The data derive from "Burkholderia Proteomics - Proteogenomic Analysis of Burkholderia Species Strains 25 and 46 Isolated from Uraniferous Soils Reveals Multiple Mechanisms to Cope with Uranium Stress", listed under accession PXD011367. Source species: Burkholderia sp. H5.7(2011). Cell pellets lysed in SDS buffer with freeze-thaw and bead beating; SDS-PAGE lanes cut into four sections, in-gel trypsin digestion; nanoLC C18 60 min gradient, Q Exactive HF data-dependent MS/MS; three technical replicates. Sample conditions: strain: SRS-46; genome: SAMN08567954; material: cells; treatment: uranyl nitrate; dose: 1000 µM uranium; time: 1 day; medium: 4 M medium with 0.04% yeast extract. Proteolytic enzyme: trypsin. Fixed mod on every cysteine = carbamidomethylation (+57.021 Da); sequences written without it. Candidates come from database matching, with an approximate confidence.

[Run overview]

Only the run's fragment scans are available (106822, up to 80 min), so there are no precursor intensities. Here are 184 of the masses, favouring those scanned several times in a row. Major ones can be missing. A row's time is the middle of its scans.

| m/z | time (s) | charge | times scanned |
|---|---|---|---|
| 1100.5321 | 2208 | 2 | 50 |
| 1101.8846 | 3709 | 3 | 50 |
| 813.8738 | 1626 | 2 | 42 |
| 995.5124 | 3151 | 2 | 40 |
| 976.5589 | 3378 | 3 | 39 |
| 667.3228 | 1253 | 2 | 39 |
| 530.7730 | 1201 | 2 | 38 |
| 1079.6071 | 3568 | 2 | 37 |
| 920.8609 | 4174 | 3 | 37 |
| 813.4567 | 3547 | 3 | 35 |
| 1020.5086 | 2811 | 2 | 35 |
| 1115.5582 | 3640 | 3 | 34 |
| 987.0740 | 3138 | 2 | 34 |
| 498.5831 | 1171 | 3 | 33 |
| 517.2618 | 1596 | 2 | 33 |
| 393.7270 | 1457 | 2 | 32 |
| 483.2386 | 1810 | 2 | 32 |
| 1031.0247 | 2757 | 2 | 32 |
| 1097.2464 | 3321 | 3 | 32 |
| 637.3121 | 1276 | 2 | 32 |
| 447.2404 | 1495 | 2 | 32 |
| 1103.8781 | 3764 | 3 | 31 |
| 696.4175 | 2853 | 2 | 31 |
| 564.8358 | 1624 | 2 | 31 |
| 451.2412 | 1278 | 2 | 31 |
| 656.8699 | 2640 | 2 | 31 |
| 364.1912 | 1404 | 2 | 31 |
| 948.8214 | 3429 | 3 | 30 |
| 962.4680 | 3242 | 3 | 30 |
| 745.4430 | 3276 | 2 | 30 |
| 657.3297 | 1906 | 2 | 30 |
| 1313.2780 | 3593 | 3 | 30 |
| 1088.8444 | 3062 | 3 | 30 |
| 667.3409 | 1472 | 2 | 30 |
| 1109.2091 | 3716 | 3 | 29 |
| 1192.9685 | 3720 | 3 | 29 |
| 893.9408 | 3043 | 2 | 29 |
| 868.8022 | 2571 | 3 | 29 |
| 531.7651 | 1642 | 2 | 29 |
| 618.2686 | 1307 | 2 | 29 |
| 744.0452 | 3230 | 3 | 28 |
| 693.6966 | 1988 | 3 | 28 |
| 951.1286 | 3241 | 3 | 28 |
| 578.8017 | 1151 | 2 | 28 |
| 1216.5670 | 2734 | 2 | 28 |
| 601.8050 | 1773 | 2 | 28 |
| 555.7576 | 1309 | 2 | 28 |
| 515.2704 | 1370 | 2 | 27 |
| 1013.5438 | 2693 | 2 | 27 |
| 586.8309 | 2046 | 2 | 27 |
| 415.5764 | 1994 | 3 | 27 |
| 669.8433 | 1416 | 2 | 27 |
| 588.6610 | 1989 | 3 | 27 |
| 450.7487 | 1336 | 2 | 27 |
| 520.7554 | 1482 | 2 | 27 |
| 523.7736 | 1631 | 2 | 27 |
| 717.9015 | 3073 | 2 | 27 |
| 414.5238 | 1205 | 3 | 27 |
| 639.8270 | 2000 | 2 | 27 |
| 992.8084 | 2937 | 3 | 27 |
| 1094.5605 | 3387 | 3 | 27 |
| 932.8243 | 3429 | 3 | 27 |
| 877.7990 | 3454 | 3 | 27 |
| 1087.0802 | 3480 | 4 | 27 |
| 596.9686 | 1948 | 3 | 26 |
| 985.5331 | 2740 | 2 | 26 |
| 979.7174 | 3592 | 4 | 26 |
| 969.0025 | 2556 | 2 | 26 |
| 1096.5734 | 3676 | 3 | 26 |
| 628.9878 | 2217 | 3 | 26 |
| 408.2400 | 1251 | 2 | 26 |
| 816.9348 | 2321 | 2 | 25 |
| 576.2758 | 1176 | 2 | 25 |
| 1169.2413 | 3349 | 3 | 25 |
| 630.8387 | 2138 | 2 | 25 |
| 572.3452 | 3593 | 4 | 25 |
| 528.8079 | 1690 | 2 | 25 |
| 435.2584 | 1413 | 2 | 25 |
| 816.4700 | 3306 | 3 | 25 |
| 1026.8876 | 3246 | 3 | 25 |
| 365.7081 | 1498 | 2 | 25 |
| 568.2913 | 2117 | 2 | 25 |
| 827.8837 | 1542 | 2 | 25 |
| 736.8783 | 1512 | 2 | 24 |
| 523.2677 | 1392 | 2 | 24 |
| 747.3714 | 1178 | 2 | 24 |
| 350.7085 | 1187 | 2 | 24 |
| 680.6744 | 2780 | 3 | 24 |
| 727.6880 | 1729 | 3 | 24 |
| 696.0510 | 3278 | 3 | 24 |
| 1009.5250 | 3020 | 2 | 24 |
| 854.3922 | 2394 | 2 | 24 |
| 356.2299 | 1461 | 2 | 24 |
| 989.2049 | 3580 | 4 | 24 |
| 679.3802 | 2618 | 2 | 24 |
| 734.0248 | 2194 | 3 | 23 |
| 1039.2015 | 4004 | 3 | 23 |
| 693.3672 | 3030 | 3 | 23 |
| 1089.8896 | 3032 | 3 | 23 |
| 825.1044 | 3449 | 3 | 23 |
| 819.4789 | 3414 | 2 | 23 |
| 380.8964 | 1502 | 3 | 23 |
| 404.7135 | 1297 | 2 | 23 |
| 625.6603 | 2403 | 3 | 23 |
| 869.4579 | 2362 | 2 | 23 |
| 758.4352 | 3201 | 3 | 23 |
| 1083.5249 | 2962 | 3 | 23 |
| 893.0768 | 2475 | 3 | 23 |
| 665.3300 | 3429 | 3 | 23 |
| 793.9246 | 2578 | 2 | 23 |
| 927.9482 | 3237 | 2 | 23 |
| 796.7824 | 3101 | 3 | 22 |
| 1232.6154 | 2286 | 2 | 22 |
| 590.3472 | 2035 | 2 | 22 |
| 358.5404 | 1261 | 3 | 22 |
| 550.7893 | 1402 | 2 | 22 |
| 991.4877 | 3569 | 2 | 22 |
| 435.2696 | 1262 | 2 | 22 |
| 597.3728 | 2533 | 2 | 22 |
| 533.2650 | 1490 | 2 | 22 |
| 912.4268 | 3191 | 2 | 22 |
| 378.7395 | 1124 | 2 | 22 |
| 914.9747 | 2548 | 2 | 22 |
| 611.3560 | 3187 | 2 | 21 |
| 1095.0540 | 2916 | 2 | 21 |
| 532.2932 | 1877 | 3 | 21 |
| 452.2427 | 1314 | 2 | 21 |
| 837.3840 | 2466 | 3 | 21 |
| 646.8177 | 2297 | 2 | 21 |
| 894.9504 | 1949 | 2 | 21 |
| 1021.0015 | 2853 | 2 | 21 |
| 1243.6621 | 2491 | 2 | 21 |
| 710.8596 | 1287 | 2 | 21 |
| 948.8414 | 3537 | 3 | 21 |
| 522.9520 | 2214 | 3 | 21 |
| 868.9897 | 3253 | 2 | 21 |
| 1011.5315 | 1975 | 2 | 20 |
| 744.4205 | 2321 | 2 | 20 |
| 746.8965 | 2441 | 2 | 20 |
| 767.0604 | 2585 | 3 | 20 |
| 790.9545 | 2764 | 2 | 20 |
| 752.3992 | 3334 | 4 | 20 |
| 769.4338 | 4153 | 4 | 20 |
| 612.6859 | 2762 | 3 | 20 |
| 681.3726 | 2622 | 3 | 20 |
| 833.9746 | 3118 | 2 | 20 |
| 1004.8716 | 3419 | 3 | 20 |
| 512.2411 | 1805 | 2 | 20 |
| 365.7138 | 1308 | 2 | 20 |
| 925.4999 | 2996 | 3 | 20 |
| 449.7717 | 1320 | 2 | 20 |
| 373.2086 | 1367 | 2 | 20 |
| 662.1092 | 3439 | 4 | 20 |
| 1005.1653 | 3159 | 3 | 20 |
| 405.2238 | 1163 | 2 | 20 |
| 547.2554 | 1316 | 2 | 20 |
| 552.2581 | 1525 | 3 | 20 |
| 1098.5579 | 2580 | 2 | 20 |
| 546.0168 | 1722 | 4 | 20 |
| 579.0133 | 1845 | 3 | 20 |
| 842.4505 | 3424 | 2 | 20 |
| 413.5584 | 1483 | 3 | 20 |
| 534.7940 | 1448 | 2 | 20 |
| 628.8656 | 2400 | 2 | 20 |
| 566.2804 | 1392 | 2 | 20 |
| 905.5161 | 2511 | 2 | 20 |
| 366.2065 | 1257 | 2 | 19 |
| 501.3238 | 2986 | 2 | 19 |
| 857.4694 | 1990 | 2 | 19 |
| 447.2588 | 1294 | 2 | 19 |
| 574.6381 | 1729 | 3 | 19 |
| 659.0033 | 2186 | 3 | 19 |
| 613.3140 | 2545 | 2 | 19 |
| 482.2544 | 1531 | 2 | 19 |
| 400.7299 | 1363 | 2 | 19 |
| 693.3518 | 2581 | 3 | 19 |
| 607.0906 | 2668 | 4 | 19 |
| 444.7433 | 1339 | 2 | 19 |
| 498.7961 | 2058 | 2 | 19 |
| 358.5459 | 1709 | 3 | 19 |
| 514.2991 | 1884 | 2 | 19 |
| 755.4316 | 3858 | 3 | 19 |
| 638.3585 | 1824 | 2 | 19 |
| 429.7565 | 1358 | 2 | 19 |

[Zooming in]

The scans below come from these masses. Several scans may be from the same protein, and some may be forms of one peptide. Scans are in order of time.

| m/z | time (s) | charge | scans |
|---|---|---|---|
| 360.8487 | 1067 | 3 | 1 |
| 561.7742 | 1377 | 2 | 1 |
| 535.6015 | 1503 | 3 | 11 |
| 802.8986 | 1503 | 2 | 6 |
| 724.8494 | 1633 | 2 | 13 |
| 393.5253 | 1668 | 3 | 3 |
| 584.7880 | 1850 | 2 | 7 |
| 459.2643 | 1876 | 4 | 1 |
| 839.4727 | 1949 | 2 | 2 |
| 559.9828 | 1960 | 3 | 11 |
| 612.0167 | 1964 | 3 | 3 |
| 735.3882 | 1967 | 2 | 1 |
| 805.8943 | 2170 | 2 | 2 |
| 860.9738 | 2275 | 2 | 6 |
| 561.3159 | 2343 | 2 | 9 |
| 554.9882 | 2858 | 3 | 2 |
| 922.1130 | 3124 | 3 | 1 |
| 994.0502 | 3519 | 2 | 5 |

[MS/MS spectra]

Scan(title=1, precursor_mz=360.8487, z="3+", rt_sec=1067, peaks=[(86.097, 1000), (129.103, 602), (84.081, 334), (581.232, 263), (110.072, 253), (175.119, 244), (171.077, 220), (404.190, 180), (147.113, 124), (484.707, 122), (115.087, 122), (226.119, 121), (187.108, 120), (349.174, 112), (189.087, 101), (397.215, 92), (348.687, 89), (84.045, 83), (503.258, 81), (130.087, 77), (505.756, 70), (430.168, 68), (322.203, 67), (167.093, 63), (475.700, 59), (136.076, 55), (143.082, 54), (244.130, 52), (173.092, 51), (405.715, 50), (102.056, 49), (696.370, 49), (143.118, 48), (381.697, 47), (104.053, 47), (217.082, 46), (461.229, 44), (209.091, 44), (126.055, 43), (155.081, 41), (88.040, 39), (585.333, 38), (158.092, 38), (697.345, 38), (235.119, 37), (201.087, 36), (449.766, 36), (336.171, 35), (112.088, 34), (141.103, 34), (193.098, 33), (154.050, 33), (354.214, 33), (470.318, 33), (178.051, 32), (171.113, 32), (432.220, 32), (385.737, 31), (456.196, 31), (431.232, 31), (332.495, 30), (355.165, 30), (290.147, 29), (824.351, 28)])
Interpreted peaks: 84.045: E-H2O immonium, 84.081: K-NH3 immonium, 102.056: E immonium, 110.072: H immonium, 129.103: y1-H2O, 130.087: y1-NH3, 147.113: y1, 189.087: a2, 217.082: b2, 348.687: y6++, 397.215: y7++, 696.370: y6
Best candidate: SEAPHESPVK - fairly high, 90%
Source protein: a variant or close relative of Cytochrome C (WJ35_10645, A0A108CIE5, Burkholderia ubonensis)

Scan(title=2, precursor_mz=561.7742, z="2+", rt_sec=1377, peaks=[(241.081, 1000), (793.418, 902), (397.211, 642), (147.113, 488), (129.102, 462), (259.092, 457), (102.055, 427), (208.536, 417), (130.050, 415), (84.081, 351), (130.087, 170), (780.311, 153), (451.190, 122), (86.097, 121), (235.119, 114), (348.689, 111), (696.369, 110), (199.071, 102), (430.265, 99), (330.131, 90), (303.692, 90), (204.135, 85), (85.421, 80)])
Relative to scan 1, this peptide measures about 42.01 Da heavier. The peaks in common include that scan's y1, y6, y6++ and y7++. Shifted by that mass: that scan's b2 to 259.092.
Interpreted peaks: 84.081: K-NH3 immonium, 102.055: a1, 129.102: y1-H2O, 130.050: b1, 130.087: y1-NH3, 147.113: y1, 235.119: internal-PH, 241.081: b2-H2O, 259.092: b2, 330.131: b3, 348.689: y6++, 397.211: y7++, 430.265: y4, 451.190: internal-PHES, 696.369: y6, 780.311: b7, 793.418: y7
Best candidate: [+42.0106]-SEAPHESPVK - high, 99%
Source protein: a variant or close relative of Cytochrome C (WJ35_10645, A0A108CIE5, Burkholderia ubonensis)

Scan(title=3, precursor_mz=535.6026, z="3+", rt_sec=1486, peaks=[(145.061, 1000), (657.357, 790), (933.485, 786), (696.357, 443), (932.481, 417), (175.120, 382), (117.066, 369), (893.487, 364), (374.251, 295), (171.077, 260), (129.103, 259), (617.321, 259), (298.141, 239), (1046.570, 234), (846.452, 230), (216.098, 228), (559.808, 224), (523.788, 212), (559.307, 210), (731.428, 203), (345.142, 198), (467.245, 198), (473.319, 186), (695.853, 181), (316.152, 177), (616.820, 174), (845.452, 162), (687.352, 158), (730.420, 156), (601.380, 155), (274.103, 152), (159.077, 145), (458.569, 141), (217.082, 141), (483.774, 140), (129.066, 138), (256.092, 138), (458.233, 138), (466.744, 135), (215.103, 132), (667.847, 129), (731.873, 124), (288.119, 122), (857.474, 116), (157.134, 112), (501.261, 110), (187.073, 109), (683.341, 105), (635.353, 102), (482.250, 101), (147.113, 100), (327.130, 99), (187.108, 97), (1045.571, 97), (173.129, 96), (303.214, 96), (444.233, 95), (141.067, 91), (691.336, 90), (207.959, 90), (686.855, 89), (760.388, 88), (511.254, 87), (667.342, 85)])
Interpreted peaks: 117.066: a2, 145.061: b2, 175.120: y1, 216.098: b3, 256.092: internal-GTD-H2O, 274.103: internal-GTD, 288.119: internal-TDA, 298.141: internal-LSD-H2O, 303.214: y2, 316.152: internal-LSD, 345.142: internal-AGTD, 374.251: y3, 458.233: y8-NH3++, 466.744: y8++, 473.319: y4, 601.380: y5, 730.420: y6, 845.452: y7, 932.481: y8, 1045.571: y9
Best candidate: SGAGTDALSDEQVAKR - high, 99%
Source protein: Cytochrome C (WJ35_10645, A0A108CIE5, Burkholderia ubonensis)

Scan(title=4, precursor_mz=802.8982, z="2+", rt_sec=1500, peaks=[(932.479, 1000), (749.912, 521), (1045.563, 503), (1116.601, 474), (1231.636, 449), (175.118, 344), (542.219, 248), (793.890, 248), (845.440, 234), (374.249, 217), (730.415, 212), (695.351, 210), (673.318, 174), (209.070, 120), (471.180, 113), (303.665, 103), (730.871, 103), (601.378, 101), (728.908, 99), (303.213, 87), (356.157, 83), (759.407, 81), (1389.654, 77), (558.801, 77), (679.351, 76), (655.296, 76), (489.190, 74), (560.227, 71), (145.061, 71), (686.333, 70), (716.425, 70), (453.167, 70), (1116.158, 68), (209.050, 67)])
Same neutral mass as scan 3, in a different charge state and at about the same time. Shared peaks include scan 3's y1, y2, y3, y5, y6, y7, y8 and y9.
Interpreted peaks: 145.061: b2, 175.118: y1, 303.213: y2, 356.157: b5-H2O, 374.249: y3, 471.180: b6-H2O, 489.190: b6, 542.219: b7-H2O, 558.801: y10++, 560.227: b7, 601.378: y5, 655.296: b8-H2O, 673.318: b8, 695.351: y13++, 730.415: y6, 730.871: y14++, 793.890: precursor-H2O++, 845.440: y7, 932.479: y8, 1045.563: y9, 1116.601: y10, 1231.636: y11
Best candidate: SGAGTDALSDEQVAKR - high, 99%
Source protein: Cytochrome C (WJ35_10645, A0A108CIE5, Burkholderia ubonensis)

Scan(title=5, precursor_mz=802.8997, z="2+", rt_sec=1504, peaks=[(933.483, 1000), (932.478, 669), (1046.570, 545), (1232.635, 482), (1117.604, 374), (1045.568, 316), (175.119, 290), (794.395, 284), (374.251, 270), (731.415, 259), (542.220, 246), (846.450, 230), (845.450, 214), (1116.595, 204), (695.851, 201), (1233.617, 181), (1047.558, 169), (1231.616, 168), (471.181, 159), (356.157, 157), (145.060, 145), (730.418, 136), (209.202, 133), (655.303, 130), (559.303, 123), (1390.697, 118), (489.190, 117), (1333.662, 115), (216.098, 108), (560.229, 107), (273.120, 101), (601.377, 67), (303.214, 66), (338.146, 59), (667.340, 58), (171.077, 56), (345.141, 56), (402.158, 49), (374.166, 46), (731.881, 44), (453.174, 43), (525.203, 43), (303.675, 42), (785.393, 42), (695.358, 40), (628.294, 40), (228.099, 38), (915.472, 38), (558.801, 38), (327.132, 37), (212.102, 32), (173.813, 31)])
Same neutral mass as scan 3, in a different charge state and at about the same time. The peaks in common include scan 3's y1, y2, y3, y5, y6, y7, y8 and y9.
Interpreted peaks: 145.060: b2, 175.119: y1, 216.098: b3, 273.120: b4, 303.214: y2, 345.141: internal-AGTD, 356.157: b5-H2O, 374.166: b5, 374.251: y3, 471.181: b6-H2O, 489.190: b6, 542.220: b7-H2O, 558.801: y10++, 560.229: b7, 601.377: y5, 655.303: b8-H2O, 695.358: y13++, 730.418: y6, 794.395: precursor-NH3++, 845.450: y7, 846.450: y7 isotope, 932.478: y8, 1045.568: y9, 1116.595: y10, 1231.616: y11
Best candidate: SGAGTDALSDEQVAKR - high, 99%
Source protein: Cytochrome C (WJ35_10645, A0A108CIE5, Burkholderia ubonensis)

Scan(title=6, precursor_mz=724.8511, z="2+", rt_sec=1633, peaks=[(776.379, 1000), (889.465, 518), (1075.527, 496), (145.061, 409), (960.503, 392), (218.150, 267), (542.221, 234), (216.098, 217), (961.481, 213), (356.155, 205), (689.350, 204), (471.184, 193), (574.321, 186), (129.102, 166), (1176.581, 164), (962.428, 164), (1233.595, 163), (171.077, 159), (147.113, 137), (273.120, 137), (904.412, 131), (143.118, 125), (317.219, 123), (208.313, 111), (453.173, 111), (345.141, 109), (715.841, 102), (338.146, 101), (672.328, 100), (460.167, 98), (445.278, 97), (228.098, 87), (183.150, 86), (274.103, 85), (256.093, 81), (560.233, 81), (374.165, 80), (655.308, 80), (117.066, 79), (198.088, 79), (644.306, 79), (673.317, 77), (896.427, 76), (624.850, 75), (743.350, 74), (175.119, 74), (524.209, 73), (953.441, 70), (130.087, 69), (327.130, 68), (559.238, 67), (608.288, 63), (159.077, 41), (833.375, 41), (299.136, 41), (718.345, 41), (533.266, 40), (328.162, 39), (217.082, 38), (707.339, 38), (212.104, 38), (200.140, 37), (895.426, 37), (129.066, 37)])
Compared with scan 4, the neutral mass is about 156.09 Da lighter. Shared peaks include scan 4's b2, b7 and b8. Shifted by that mass: that scan's y3 to 218.150 (y2 here), y5 to 445.278 (y4 here), y6 to 574.321 (y5 here), y7 to 689.350 (y6 here), y8 to 776.379 (y7 here).
Interpreted peaks: 117.066: a2, 129.066: internal-GA, 129.102: y1-H2O, 130.087: y1-NH3, 145.061: b2, 147.113: y1, 159.077: internal-GT, 198.088: b3-H2O, 200.140: y2-H2O, 216.098: b3, 217.082: internal-TD, 218.150: y2, 256.093: internal-GTD-H2O, 273.120: b4, 274.103: internal-GTD, 317.219: y3, 345.141: internal-AGTD, 356.155: b5-H2O, 374.165: b5, 445.278: y4, 460.167: internal-SDEQ, 471.184: b6-H2O, 542.221: b7-H2O, 560.233: b7, 574.321: y5, 644.306: y13-NH3++, 655.308: b8-H2O, 673.317: b8, 689.350: y6, 715.841: precursor-H2O++, 776.379: y7, 889.465: y8, 960.503: y9, 1075.527: y10, 1176.581: y11, 1233.595: y12
Best candidate: SGAGTDALSDEQVAK - high, 99%
Source protein: Cytochrome C (WJ35_10645, A0A108CIE5, Burkholderia ubonensis)

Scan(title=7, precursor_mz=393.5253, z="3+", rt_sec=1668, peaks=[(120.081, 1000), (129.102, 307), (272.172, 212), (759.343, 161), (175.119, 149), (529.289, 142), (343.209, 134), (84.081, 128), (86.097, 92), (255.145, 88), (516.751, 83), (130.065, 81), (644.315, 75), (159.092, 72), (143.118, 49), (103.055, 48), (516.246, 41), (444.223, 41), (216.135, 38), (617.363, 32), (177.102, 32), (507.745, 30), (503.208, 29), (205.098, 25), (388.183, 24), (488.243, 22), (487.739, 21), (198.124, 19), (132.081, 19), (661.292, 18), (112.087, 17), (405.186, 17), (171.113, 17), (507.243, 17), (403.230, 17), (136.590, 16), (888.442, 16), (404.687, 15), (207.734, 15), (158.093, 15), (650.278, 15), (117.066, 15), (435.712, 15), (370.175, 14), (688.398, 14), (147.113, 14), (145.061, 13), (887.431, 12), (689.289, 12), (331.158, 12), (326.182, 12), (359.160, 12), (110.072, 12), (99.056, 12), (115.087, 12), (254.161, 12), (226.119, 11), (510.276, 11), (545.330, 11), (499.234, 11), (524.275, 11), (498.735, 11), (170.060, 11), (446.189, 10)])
Interpreted peaks: 84.081: K-NH3 immonium, 112.087: R-NH3 immonium, 117.066: internal-GS-CO, 120.081: F immonium, 136.590: y2++, 145.061: internal-GS, 158.093: y1-NH3, 159.092: W immonium, 175.119: y1, 177.102: a2, 198.124: internal-SK-H2O, 205.098: b2, 216.135: internal-SK, 254.161: y2-H2O, 255.145: y2-NH3, 272.172: y2, 326.182: y3-NH3, 343.209: y3, 388.183: internal-GSKD, 435.712: y7-NH3++, 444.223: y7++, 446.189: internal-SKDD, 487.739: y8++, 488.243: y8++ isotope, 507.243: y9-H2O++, 516.246: y9++, 529.289: y4, 644.315: y5, 650.278: b6, 759.343: y6, 887.431: y7
Best candidate: FGSKDDWAPR - high, 99%
Source protein: Cytochrome C (WJ35_10645, A0A108CIE5, Burkholderia ubonensis)

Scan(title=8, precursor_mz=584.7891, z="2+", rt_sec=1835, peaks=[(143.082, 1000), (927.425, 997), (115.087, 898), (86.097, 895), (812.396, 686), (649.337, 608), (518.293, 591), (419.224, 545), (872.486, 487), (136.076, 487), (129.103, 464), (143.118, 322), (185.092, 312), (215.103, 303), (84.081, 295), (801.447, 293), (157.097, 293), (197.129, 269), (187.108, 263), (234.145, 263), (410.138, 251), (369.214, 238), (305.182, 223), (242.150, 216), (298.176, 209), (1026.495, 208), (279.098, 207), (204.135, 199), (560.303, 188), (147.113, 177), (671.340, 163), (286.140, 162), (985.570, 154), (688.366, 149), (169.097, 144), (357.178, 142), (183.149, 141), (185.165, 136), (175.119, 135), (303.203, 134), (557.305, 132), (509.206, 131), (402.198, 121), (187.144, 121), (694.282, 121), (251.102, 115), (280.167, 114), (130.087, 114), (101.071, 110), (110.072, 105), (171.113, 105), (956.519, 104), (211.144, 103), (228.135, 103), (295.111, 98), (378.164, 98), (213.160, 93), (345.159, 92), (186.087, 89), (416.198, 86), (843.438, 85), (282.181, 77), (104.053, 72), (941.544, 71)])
Interpreted peaks: 84.081: K-NH3 immonium, 104.053: M immonium, 115.087: a2, 129.103: y1-H2O, 130.087: y1-NH3, 136.076: Y immonium, 143.082: b2, 143.118: internal-AV-CO, 147.113: y1, 171.113: internal-AV, 186.087: internal-NA, 187.108: internal-VD-CO, 215.103: internal-VD, 234.145: y2, 242.150: b3, 251.102: internal-DY-CO, 279.098: internal-DY, 286.140: internal-AVD, 295.111: internal-YM, 305.182: y3, 345.159: internal-MVN, 357.178: b4, 378.164: internal-VDY, 402.198: y4-NH3, 410.138: internal-DYM, 416.198: internal-MVNA, 419.224: y4, 509.206: internal-VDYM, 518.293: y5, 649.337: y6, 812.396: y7, 927.425: y8, 1026.495: y9
Best candidate: AAVDYMVNASK - fairly high, 90%; alternatively AAVDYMVNSAK - very low, 5%
Different peptides fit this precursor.
Source protein: a variant or close relative of Cytochrome C (WJ35_10645, A0A108CIE5, Burkholderia ubonensis)

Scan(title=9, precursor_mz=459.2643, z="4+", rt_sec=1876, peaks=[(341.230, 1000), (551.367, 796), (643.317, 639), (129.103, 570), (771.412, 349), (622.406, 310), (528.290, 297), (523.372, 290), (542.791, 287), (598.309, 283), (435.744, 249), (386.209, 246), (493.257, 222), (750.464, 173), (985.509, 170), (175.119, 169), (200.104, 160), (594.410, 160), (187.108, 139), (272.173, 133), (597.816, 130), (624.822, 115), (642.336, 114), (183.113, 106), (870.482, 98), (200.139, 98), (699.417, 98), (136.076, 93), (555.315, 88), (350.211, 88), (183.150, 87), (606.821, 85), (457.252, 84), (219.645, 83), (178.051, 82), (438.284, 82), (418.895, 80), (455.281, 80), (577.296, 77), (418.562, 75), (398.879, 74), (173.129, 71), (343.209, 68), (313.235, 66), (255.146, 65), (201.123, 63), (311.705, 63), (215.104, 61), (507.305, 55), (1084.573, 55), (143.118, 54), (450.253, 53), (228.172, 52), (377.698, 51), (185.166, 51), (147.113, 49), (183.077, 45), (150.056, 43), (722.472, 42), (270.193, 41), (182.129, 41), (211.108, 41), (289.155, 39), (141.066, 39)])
Interpreted peaks: 175.119: y1, 187.108: internal-VD-CO, 200.104: internal-AQ, 215.104: internal-VD, 219.645: b4++, 228.172: internal-VK, 255.146: y2-NH3, 270.193: b2, 272.173: y2, 311.705: b6++, 313.235: a3, 341.230: b3, 343.209: y3, 377.698: y7-NH3++, 386.209: y7++, 435.744: y8++, 438.284: b4, 457.252: y4, 493.257: y9++, 523.372: a5, 528.290: y5, 542.791: y10++, 551.367: b5, 594.410: a6, 597.816: y11-H2O++, 598.309: y11-NH3++, 606.821: y11++, 622.406: b6, 642.336: y12++, 643.317: y6, 722.472: a7, 750.464: b7, 771.412: y7, 870.482: y8, 985.509: y9, 1084.573: y10
Best candidate: RIAPLAQVDVKDANAPR - high, 99%
Source protein: Cytochrome C (WJ35_10645, A0A108CIE5, Burkholderia ubonensis)

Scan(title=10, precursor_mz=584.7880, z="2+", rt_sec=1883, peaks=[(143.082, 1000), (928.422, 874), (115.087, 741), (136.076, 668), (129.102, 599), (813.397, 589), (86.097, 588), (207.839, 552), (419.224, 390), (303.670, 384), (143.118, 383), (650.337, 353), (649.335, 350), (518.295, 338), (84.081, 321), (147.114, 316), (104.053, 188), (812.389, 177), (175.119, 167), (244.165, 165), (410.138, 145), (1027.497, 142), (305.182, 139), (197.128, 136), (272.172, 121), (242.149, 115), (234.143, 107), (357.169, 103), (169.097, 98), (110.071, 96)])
Same precursor as scan 8. Shared peaks include scan 8's b3, y1, y2, y3, y4, y5, y6 and y7.
Interpreted peaks: 84.081: K-NH3 immonium, 104.053: M immonium, 115.087: a2, 129.102: y1-H2O, 136.076: Y immonium, 143.082: b2, 147.114: y1, 234.143: y2, 242.149: b3, 305.182: y3, 410.138: internal-DYM, 419.224: y4, 518.295: y5, 649.335: y6, 812.389: y7
Best candidate: AAVDYMVNASK - medium, 80%; alternatively AAVDYMVNSAK - very low, 20%
Different peptides fit this precursor.
Source protein: a variant or close relative of Cytochrome C (WJ35_10645, A0A108CIE5, Burkholderia ubonensis), if the peptide is right

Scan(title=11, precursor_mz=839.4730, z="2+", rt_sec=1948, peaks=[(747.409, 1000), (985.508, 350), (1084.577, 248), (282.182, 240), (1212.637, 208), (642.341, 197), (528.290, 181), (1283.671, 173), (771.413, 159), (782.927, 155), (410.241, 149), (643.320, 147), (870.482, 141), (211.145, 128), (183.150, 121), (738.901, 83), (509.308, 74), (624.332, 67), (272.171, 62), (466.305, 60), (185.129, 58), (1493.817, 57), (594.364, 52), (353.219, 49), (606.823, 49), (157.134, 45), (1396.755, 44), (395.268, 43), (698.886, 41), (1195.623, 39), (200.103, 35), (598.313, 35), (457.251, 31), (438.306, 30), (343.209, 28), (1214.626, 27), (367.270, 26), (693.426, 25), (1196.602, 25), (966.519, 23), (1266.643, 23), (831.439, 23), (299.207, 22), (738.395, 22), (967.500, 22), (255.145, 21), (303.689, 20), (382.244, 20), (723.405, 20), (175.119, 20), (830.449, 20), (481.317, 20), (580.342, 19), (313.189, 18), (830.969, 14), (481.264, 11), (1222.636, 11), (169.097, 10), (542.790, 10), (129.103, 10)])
Against scan 9, this peptide measures about 156.10 Da lighter. Shared peaks include scan 9's y6, y7, y8, y9, y10, y10++, y11++ and y12++. Shifted by that mass: that scan's b3 to 185.129 (b2 here), b4 to 282.182 (b3 here), b5 to 395.268 (b4 here), b6 to 466.305 (b5 here), b7 to 594.364 (b6 here).
Interpreted peaks: 157.134: a2, 169.097: internal-AP, 175.119: y1, 183.150: internal-PL-CO, 185.129: b2, 200.103: internal-AQ, 211.145: internal-PL, 255.145: y2-NH3, 272.171: y2, 282.182: b3, 313.189: internal-LAQ, 343.209: y3, 353.219: internal-APLA, 367.270: a4, 395.268: b4, 410.241: internal-PLAQ, 438.306: a5, 457.251: y4, 466.305: b5, 509.308: b10-H2O++, 528.290: y5, 542.790: y10++, 594.364: b6, 598.313: y11-NH3++, 606.823: y11++, 624.332: internal-PLAQVD, 642.341: y12++, 643.320: y6, 693.426: b7, 698.886: y13++, 738.395: y14-H2O++, 738.901: y14-NH3++, 747.409: y14++, 771.413: y7, 782.927: y15++, 870.482: y8, 967.500: y9-H2O, 985.508: y9, 1084.577: y10, 1195.623: y11-NH3, 1212.637: y11, 1266.643: y12-NH3, 1283.671: y12, 1396.755: y13, 1493.817: y14
Best candidate: IAPLAQVDVKDANAPR - high, 99%
Source protein: Cytochrome C (WJ35_10645, A0A108CIE5, Burkholderia ubonensis)

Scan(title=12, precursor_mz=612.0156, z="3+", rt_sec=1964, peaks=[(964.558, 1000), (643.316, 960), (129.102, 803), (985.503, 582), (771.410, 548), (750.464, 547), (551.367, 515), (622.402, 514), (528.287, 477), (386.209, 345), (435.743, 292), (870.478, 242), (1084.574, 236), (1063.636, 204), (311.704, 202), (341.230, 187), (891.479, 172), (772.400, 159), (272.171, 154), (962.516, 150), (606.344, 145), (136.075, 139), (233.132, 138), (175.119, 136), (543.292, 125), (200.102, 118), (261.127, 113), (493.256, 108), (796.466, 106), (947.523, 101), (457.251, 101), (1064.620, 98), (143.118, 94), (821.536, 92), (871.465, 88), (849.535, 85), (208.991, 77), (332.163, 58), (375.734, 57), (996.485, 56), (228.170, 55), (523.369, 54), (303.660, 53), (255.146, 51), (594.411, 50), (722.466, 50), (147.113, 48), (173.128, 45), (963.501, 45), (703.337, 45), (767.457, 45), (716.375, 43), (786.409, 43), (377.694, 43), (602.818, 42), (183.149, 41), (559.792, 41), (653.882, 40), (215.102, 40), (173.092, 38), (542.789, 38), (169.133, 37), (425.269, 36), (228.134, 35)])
The same neutral mass as scan 9, at another charge. Recurring here: scan 9's y7, y7++, y8, y8++, y9, y9++, y10 and y10++.
Interpreted peaks: 175.119: y1, 200.102: internal-AQ, 215.102: internal-VD, 228.134: internal-QV, 228.170: internal-VK, 255.146: y2-NH3, 272.171: y2, 311.704: b6++, 341.230: b3, 375.734: b7++, 377.694: y7-NH3++, 386.209: y7++, 425.269: b8++, 435.743: y8++, 457.251: y4, 493.256: y9++, 523.369: a5, 528.287: y5, 542.789: y10++, 551.367: b5, 594.411: a6, 606.344: precursor-NH3+++, 622.402: b6, 643.316: y6, 653.882: b12++, 722.466: a7, 750.464: b7, 771.410: y7, 821.536: a8, 849.535: b8, 870.478: y8, 947.523: b9-NH3, 964.558: b9, 985.503: y9, 1063.636: b10, 1084.574: y10
Best candidate: RIAPLAQVDVKDANAPR - high, 99%
Source protein: Cytochrome C (WJ35_10645, A0A108CIE5, Burkholderia ubonensis)

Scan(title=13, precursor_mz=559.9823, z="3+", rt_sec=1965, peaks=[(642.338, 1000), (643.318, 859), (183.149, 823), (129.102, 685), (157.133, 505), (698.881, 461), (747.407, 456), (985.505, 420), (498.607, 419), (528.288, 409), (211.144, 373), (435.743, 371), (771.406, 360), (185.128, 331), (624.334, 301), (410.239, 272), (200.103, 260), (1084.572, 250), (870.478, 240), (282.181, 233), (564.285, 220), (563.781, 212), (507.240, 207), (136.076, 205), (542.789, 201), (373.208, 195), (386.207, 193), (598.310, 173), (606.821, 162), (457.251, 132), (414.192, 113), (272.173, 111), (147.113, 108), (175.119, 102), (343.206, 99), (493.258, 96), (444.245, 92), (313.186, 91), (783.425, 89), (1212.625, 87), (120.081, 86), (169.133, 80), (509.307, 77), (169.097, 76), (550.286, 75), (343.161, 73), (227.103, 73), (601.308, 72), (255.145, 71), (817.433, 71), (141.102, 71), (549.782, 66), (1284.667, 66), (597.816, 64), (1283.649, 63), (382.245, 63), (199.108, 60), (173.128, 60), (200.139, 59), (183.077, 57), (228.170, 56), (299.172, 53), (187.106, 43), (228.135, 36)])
The same neutral mass as scan 11, in a different charge state and at about the same time. Recurring here: that scan's y9, y10, y10++, y11, y11++, y12++, y13++ and y14++.
Interpreted peaks: 141.102: internal-AP-CO, 157.133: a2, 169.097: internal-AP, 175.119: y1, 183.149: internal-PL-CO, 185.128: b2, 200.103: internal-AQ, 200.139: internal-QV-CO, 211.144: internal-PL, 228.135: internal-QV, 228.170: internal-VK, 255.145: y2-NH3, 272.173: y2, 282.181: b3, 299.172: internal-AQV, 313.186: internal-LAQ, 343.161: internal-QVD, 343.206: y3, 386.207: y7++, 410.239: internal-PLAQ, 435.743: y8++, 457.251: y4, 493.258: y9++, 498.607: y14+++, 509.307: b10-H2O++, 528.288: y5, 542.789: y10++, 597.816: y11-H2O++, 598.310: y11-NH3++, 606.821: y11++, 624.334: internal-PLAQVD, 642.338: y12++, 643.318: y6, 698.881: y13++, 747.407: y14++, 771.406: y7, 870.478: y8, 985.505: y9, 1084.572: y10, 1212.625: y11
Best candidate: IAPLAQVDVKDANAPR - high, 99%
Source protein: Cytochrome C (WJ35_10645, A0A108CIE5, Burkholderia ubonensis)

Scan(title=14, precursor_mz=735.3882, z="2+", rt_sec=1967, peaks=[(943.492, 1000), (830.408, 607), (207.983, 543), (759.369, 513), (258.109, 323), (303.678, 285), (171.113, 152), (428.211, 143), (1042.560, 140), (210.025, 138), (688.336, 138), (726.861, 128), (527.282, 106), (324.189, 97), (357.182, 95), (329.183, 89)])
Interpreted peaks: 171.113: b2, 258.109: internal-EQ, 428.211: b4, 527.282: b5, 688.336: y6, 759.369: y7, 830.408: y8, 943.492: y9, 1042.560: y10
Best candidate: AVEQVLAAQEANAR - fairly high, 90%
Source protein: Acetylornithine aminotransferase (argD, A0A107EVB7, Burkholderia ubonensis)

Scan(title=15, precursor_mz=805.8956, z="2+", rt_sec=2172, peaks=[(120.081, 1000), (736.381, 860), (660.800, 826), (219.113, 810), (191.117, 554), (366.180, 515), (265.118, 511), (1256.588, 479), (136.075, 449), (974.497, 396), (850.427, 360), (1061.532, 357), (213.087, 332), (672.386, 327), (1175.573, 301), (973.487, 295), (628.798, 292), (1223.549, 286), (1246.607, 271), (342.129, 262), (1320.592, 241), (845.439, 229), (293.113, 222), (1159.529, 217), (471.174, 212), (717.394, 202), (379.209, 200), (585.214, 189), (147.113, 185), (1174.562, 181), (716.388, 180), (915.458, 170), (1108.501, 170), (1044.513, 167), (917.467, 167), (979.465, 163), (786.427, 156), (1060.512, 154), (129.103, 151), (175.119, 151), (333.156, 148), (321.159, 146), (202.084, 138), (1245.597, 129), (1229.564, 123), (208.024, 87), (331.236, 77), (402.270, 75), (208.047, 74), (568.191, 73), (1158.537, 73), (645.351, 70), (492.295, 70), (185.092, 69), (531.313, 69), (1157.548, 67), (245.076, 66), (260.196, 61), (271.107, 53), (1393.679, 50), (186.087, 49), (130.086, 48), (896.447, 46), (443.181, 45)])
Interpreted peaks: 120.081: F immonium, 129.103: y1-H2O, 130.086: y1-NH3, 147.113: y1, 191.117: a2, 219.113: b2, 260.196: y2, 331.236: y3, 333.156: internal-FAN, 366.180: b3, 402.270: y4, 531.313: y5, 645.351: y6, 716.388: y7, 845.439: y8, 973.487: y10, 1060.512: y11, 1157.548: y12-NH3, 1174.562: y12, 1245.597: y13
Best candidate: AFFANSGAEANEAALK - high, 99%
Source protein: Acetylornithine aminotransferase (argD, A0A107EVB7, Burkholderia ubonensis)
Another precursor seems to contribute: YEPDEENPM[+15.9949]LGFR, 2+, precursor 806.85. Ions: 175.119: y1, 293.113: b2, 379.209: y3, 736.381: y6, 850.427: y7, 979.465: y8, 1108.501: y9, 1320.592: y11

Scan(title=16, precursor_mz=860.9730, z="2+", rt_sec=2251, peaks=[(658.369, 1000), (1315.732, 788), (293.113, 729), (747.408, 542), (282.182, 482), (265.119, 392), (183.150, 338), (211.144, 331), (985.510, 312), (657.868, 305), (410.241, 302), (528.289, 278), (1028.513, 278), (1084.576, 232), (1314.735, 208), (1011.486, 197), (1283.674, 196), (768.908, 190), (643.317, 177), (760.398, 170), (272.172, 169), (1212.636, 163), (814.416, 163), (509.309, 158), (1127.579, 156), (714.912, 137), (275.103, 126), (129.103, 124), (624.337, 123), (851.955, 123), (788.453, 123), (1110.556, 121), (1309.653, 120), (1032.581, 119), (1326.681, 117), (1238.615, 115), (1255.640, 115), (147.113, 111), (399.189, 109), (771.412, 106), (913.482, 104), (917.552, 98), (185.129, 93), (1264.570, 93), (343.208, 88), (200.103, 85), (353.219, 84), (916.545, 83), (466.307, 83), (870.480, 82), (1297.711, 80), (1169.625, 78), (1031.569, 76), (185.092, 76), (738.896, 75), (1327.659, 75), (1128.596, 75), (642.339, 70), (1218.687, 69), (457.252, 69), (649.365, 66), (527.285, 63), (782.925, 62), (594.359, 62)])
Relative to scan 11, the neutral mass is about 43.00 Da heavier. Recurring here: that scan's b3, b5, b6, y2, y3, y4, y5 and y6. Shifted by that mass: scan 11's y7 to 814.416, y8 to 913.482, y9 to 1028.513, y10 to 1127.579, y11 to 1255.640.
Interpreted peaks: 185.129: b2, 272.172: y2, 282.182: b3, 343.208: y3, 353.219: internal-APLA, 410.241: internal-PLAQ, 457.252: y4, 466.307: b5, 509.309: internal-PLAQV, 528.289: y5, 594.359: b6, 624.337: b12-NH3++, 643.317: y6, 760.398: y14-NH3++, 768.908: y14++, 814.416: y7, 913.482: y8, 1011.486: y9-NH3, 1028.513: y9, 1110.556: y10-NH3, 1127.579: y10, 1238.615: y11-NH3, 1255.640: y11, 1309.653: y12-NH3, 1326.681: y12
Best candidate: IAPLAQVDVK[+43.0058]DANAPR - fairly high, 90%
Source protein: Cytochrome C (WJ35_10645, A0A108CIE5, Burkholderia ubonensis)

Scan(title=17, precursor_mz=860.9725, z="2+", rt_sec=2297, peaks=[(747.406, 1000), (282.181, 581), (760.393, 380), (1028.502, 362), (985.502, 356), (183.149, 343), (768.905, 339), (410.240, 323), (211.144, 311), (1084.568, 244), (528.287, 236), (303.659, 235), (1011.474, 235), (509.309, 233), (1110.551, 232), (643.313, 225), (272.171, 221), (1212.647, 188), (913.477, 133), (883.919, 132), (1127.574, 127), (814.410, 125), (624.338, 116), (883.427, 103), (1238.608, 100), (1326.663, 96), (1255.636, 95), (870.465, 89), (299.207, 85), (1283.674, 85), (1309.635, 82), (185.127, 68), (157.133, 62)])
The same precursor as scan 16. The peaks in common include that scan's y6, y7, y8, y9, y10, y11, y12 and y14++.
Interpreted peaks: 157.133: a2, 183.149: internal-PL-CO, 185.127: b2, 211.144: internal-PL, 272.171: y2, 282.181: b3, 410.240: internal-PLAQ, 509.309: internal-PLAQV, 528.287: y5, 624.338: b12-NH3++, 643.313: y6, 760.393: y14-NH3++, 768.905: y14++, 814.410: y7, 913.477: y8, 1011.474: y9-NH3, 1028.502: y9, 1110.551: y10-NH3, 1127.574: y10, 1238.608: y11-NH3, 1255.636: y11, 1309.635: y12-NH3, 1326.663: y12
Best candidate: IAPLAQVDVK[+43.0058]DANAPR - fairly high, 90%
Source protein: Cytochrome C (WJ35_10645, A0A108CIE5, Burkholderia ubonensis)

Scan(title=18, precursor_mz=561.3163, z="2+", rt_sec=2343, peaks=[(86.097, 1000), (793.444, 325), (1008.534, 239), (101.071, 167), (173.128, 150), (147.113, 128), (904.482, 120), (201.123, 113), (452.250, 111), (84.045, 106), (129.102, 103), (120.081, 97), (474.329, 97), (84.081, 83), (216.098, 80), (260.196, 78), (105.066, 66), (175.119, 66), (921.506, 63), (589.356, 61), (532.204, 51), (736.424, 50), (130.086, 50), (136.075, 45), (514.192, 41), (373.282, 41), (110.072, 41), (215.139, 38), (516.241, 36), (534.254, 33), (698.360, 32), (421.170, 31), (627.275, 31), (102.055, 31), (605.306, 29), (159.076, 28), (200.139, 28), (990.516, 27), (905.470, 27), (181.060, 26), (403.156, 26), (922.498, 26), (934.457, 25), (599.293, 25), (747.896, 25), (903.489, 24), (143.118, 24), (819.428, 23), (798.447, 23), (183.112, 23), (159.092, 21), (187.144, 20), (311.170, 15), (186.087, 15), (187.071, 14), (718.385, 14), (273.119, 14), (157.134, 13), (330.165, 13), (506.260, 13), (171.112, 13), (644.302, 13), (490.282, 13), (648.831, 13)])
Interpreted peaks: 84.045: Q-NH3 immonium, 84.081: K-NH3 immonium, 86.097: L/I immonium, 101.071: Q immonium, 120.081: F immonium, 129.102: y1-H2O, 130.086: y1-NH3, 147.113: y1, 173.128: a2, 183.112: b2-H2O, 186.087: internal-QG, 187.144: internal-TL-CO, 201.123: b2, 215.139: internal-TL, 216.098: internal-SQ, 260.196: y2, 273.119: internal-SQG, 311.170: b3-H2O, 330.165: internal-DTL, 373.282: y3, 421.170: internal-GFDT, 452.250: y8-H2O++, 474.329: y4, 516.241: b5-NH3, 589.356: y5, 736.424: y6, 793.444: y7, 903.489: y8-H2O, 904.482: y8-NH3, 921.506: y8, 990.516: y9-H2O, 1008.534: y9
Best candidate: ISQGFDTLLK - high, 99%
Source protein: Cytochrome C (WJ35_10645, A0A108CIE5, Burkholderia ubonensis)

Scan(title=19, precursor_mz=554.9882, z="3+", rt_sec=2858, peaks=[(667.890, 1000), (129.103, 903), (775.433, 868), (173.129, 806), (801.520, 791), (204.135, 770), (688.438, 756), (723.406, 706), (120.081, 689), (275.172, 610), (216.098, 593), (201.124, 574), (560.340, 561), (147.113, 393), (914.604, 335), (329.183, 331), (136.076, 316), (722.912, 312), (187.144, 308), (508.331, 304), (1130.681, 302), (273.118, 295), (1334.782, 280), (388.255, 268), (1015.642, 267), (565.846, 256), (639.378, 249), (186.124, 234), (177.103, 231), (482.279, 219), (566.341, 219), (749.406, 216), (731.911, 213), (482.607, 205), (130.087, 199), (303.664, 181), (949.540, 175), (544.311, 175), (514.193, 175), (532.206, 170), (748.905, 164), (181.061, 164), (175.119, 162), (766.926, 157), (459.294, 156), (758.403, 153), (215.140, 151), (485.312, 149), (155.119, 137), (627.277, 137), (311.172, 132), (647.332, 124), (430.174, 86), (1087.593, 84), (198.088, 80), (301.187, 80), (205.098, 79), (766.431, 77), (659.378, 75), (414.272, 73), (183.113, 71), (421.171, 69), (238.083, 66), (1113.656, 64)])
Against scan 18, this peptide measures about 541.32 Da heavier. The peaks in common include that scan's b2 and y1. Shifted by that mass: that scan's y2 to 801.520 (y8 here), y3 to 914.604 (y9 here), y4 to 1015.642 (y10 here), y5 to 1130.681 (y11 here), y7 to 1334.782 (y13 here).
Interpreted peaks: 120.081: F immonium, 129.103: y1-H2O, 130.087: y1-NH3, 147.113: y1, 173.129: a2, 177.103: internal-GF-CO, 183.113: b2-H2O, 186.124: y2-H2O, 187.144: internal-TL-CO, 198.088: internal-SQ-H2O, 201.124: b2, 204.135: y2, 205.098: internal-GF, 215.140: internal-TL, 216.098: internal-SQ, 273.118: internal-SQG, 275.172: y3, 301.187: a3, 311.172: b3-H2O, 329.183: b3, 388.255: y4, 414.272: internal-LKTA, 421.171: internal-GFDT, 459.294: y5, 508.331: y10++, 560.340: y6, 565.846: y11++, 639.378: y12++, 659.378: y13-NH3++, 667.890: y13++, 688.438: y7, 722.912: y14-H2O++, 723.406: y14-NH3++, 731.911: y14++, 766.431: y15-H2O++, 766.926: y15-NH3++, 775.433: y15++, 801.520: y8, 914.604: y9, 1015.642: y10, 1113.656: y11-NH3, 1130.681: y11, 1334.782: y13
Best candidate: ISQGFDTLLKTALAGK - high, 99%
Source protein: Cytochrome C (WJ35_10645, A0A108CIE5, Burkholderia ubonensis)

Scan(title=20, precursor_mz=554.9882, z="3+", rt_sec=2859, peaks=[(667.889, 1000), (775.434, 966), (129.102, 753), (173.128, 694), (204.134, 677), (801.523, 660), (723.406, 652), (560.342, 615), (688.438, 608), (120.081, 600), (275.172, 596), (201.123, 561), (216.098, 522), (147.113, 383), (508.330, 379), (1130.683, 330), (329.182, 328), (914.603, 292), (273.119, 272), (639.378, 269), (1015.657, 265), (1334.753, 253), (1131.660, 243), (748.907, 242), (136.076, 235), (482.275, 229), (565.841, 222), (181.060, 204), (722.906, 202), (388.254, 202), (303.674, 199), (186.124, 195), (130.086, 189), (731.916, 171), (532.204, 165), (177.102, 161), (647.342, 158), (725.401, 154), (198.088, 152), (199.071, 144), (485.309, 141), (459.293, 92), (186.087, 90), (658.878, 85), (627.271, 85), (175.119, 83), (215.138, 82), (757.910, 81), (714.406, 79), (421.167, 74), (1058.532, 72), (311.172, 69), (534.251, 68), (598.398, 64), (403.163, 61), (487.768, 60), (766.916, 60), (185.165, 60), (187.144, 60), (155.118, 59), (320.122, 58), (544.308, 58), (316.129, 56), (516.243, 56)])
Same precursor as scan 19 and at about the same time. Shared peaks include scan 19's y10, y10++, y11, y11++, y12++, y13++, y14++ and y15++.
Interpreted peaks: 120.081: F immonium, 129.102: y1-H2O, 130.086: y1-NH3, 147.113: y1, 173.128: a2, 186.087: internal-QG, 186.124: y2-H2O, 187.144: internal-TL-CO, 198.088: internal-SQ-H2O, 201.123: b2, 204.134: y2, 215.138: internal-TL, 216.098: internal-SQ, 273.119: internal-SQG, 275.172: y3, 311.172: b3-H2O, 320.122: internal-GFD, 329.182: b3, 388.254: y4, 459.293: y5, 508.330: y10++, 516.243: b5-NH3, 560.342: y6, 565.841: y11++, 639.378: y12++, 658.878: y13-H2O++, 667.889: y13++, 688.438: y7, 722.906: y14-H2O++, 723.406: y14-NH3++, 731.916: y14++, 766.916: y15-NH3++, 775.434: y15++, 801.523: y8, 914.603: y9, 1015.657: y10, 1130.683: y11
Best candidate: ISQGFDTLLKTALAGK - high, 99%
Source protein: Cytochrome C (WJ35_10645, A0A108CIE5, Burkholderia ubonensis)

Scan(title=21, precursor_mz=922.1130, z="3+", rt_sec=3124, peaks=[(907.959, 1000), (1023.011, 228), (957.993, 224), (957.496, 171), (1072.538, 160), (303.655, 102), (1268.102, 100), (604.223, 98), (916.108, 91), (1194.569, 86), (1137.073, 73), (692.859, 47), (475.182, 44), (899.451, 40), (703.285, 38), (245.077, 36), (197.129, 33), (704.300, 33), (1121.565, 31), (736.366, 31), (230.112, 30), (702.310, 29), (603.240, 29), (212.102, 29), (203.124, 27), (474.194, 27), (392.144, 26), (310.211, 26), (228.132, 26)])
Interpreted peaks: 197.129: internal-VP, 212.102: b2-H2O, 230.112: b2, 245.077: internal-DE, 392.144: internal-FDE, 474.194: b4-H2O, 475.182: b4-NH3, 603.240: b5-H2O, 604.223: b5-NH3, 692.859: y13++, 702.310: b6-H2O, 703.285: b6-NH3, 736.366: y14++, 899.451: y17-NH3++, 907.959: y17++, 916.108: precursor-H2O+++, 957.496: y18++, 957.993: y18++ isotope, 1023.011: y19++, 1072.538: y20++, 1121.565: b20-H2O++, 1137.073: y21++, 1194.569: y22++, 1268.102: y23++
Best candidate: QTFDEVMVPVFSPAPFVPDRGEGSR - fairly high, 90%
Source protein: Acetylornithine aminotransferase (argD, A0A107EVB7, Burkholderia ubonensis)

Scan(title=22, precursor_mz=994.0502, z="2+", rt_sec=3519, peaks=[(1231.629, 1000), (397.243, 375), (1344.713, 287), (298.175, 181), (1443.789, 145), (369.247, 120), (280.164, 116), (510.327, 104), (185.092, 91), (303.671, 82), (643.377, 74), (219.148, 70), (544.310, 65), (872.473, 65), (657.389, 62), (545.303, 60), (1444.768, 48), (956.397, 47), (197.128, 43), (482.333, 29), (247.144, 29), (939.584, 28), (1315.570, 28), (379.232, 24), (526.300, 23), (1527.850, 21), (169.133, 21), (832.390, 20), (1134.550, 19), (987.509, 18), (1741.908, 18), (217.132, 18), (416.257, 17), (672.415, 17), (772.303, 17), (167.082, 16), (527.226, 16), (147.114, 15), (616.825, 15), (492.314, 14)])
Interpreted peaks: 167.082: internal-PS-H2O, 169.133: internal-VP-CO, 185.092: internal-PS, 197.128: internal-VP, 219.148: a2, 247.144: b2, 280.164: internal-PSL-H2O, 298.175: internal-PSL, 397.243: internal-VPSL, 416.257: y4, 510.327: internal-PSLVI, 526.300: b5-H2O, 544.310: b5, 545.303: y5, 643.377: b6, 872.473: y8, 987.509: y9, 1231.629: y11, 1344.713: y12, 1443.789: y13, 1741.908: b16
Best candidate: FVPSLVIPFDVLDEGLAR - high, 99%
Source protein: Acetylornithine aminotransferase (argD, A0A107EVB7, Burkholderia ubonensis)

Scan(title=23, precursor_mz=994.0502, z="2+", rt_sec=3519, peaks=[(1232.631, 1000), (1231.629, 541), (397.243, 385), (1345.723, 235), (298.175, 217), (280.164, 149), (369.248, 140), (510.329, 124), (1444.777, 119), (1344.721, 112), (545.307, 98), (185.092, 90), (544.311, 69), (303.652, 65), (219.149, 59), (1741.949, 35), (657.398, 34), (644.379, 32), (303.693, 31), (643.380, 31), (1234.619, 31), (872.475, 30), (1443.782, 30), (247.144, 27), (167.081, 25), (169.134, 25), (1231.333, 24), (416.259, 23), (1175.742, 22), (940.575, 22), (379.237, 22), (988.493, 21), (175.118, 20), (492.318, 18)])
The same precursor as scan 22 and at about the same time. Recurring here: scan 22's b5, b6, y4, y5, y8, y11, y12 and y13.
Interpreted peaks: 175.118: y1, 219.149: a2, 247.144: b2, 280.164: internal-PSL-H2O, 298.175: internal-PSL, 397.243: internal-VPSL, 416.259: y4, 510.329: internal-PSLVI, 544.311: b5, 545.307: y5, 643.380: b6, 872.475: y8, 1231.629: y11, 1344.721: y12, 1443.782: y13, 1741.949: b16
Best candidate: FVPSLVIPFDVLDEGLAR - high, 99%
Source protein: Acetylornithine aminotransferase (argD, A0A107EVB7, Burkholderia ubonensis)

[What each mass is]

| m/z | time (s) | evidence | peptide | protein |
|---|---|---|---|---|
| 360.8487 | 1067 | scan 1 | SEAPHESPVK | a variant or close relative of Cytochrome C (A0A108CIE5) |
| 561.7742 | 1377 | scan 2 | [+42.0106]-SEAPHESPVK | a variant or close relative of Cytochrome C (A0A108CIE5) |
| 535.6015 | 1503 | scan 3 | SGAGTDALSDEQVAKR | Cytochrome C (A0A108CIE5) |
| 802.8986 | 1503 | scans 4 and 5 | SGAGTDALSDEQVAKR | Cytochrome C (A0A108CIE5) |
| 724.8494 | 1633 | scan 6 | SGAGTDALSDEQVAK | Cytochrome C (A0A108CIE5) |
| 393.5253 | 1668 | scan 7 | FGSKDDWAPR | Cytochrome C (A0A108CIE5) |
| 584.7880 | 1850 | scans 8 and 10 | AAVDYMVNASK | a variant or close relative of Cytochrome C (A0A108CIE5) |
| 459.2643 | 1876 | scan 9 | RIAPLAQVDVKDANAPR | Cytochrome C (A0A108CIE5) |
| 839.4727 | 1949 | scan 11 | IAPLAQVDVKDANAPR | Cytochrome C (A0A108CIE5) |
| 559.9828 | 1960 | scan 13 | IAPLAQVDVKDANAPR | Cytochrome C (A0A108CIE5) |
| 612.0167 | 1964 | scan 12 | RIAPLAQVDVKDANAPR | Cytochrome C (A0A108CIE5) |
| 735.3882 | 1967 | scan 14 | AVEQVLAAQEANAR | argD |
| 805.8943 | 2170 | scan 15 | AFFANSGAEANEAALK | argD |
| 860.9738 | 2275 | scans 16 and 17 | IAPLAQVDVK[+43.0058]DANAPR | Cytochrome C (A0A108CIE5) |
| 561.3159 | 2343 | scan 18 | ISQGFDTLLK | Cytochrome C (A0A108CIE5) |
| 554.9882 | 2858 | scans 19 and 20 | ISQGFDTLLKTALAGK | Cytochrome C (A0A108CIE5) |
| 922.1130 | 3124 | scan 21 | QTFDEVMVPVFSPAPFVPDRGEGSR | argD |
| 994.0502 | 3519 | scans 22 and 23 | FVPSLVIPFDVLDEGLAR | argD |

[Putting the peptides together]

- Scans 1, 2, 3, 4, 5, 6, 7, 8, 9, 11, 12, 13, 16, 17, 18, 19 and 20: 9 peptides of Cytochrome C (WJ35_10645, A0A108CIE5, Burkholderia ubonensis) or of its close relatives. Scan 10 may belong here too.
- Scans 14, 15, 21, 22 and 23: 4 peptides of Acetylornithine aminotransferase (argD, A0A107EVB7, Burkholderia ubonensis). These scans cover residues 9-33, 100-115, 376-393 and 397-410 of its 410 residues.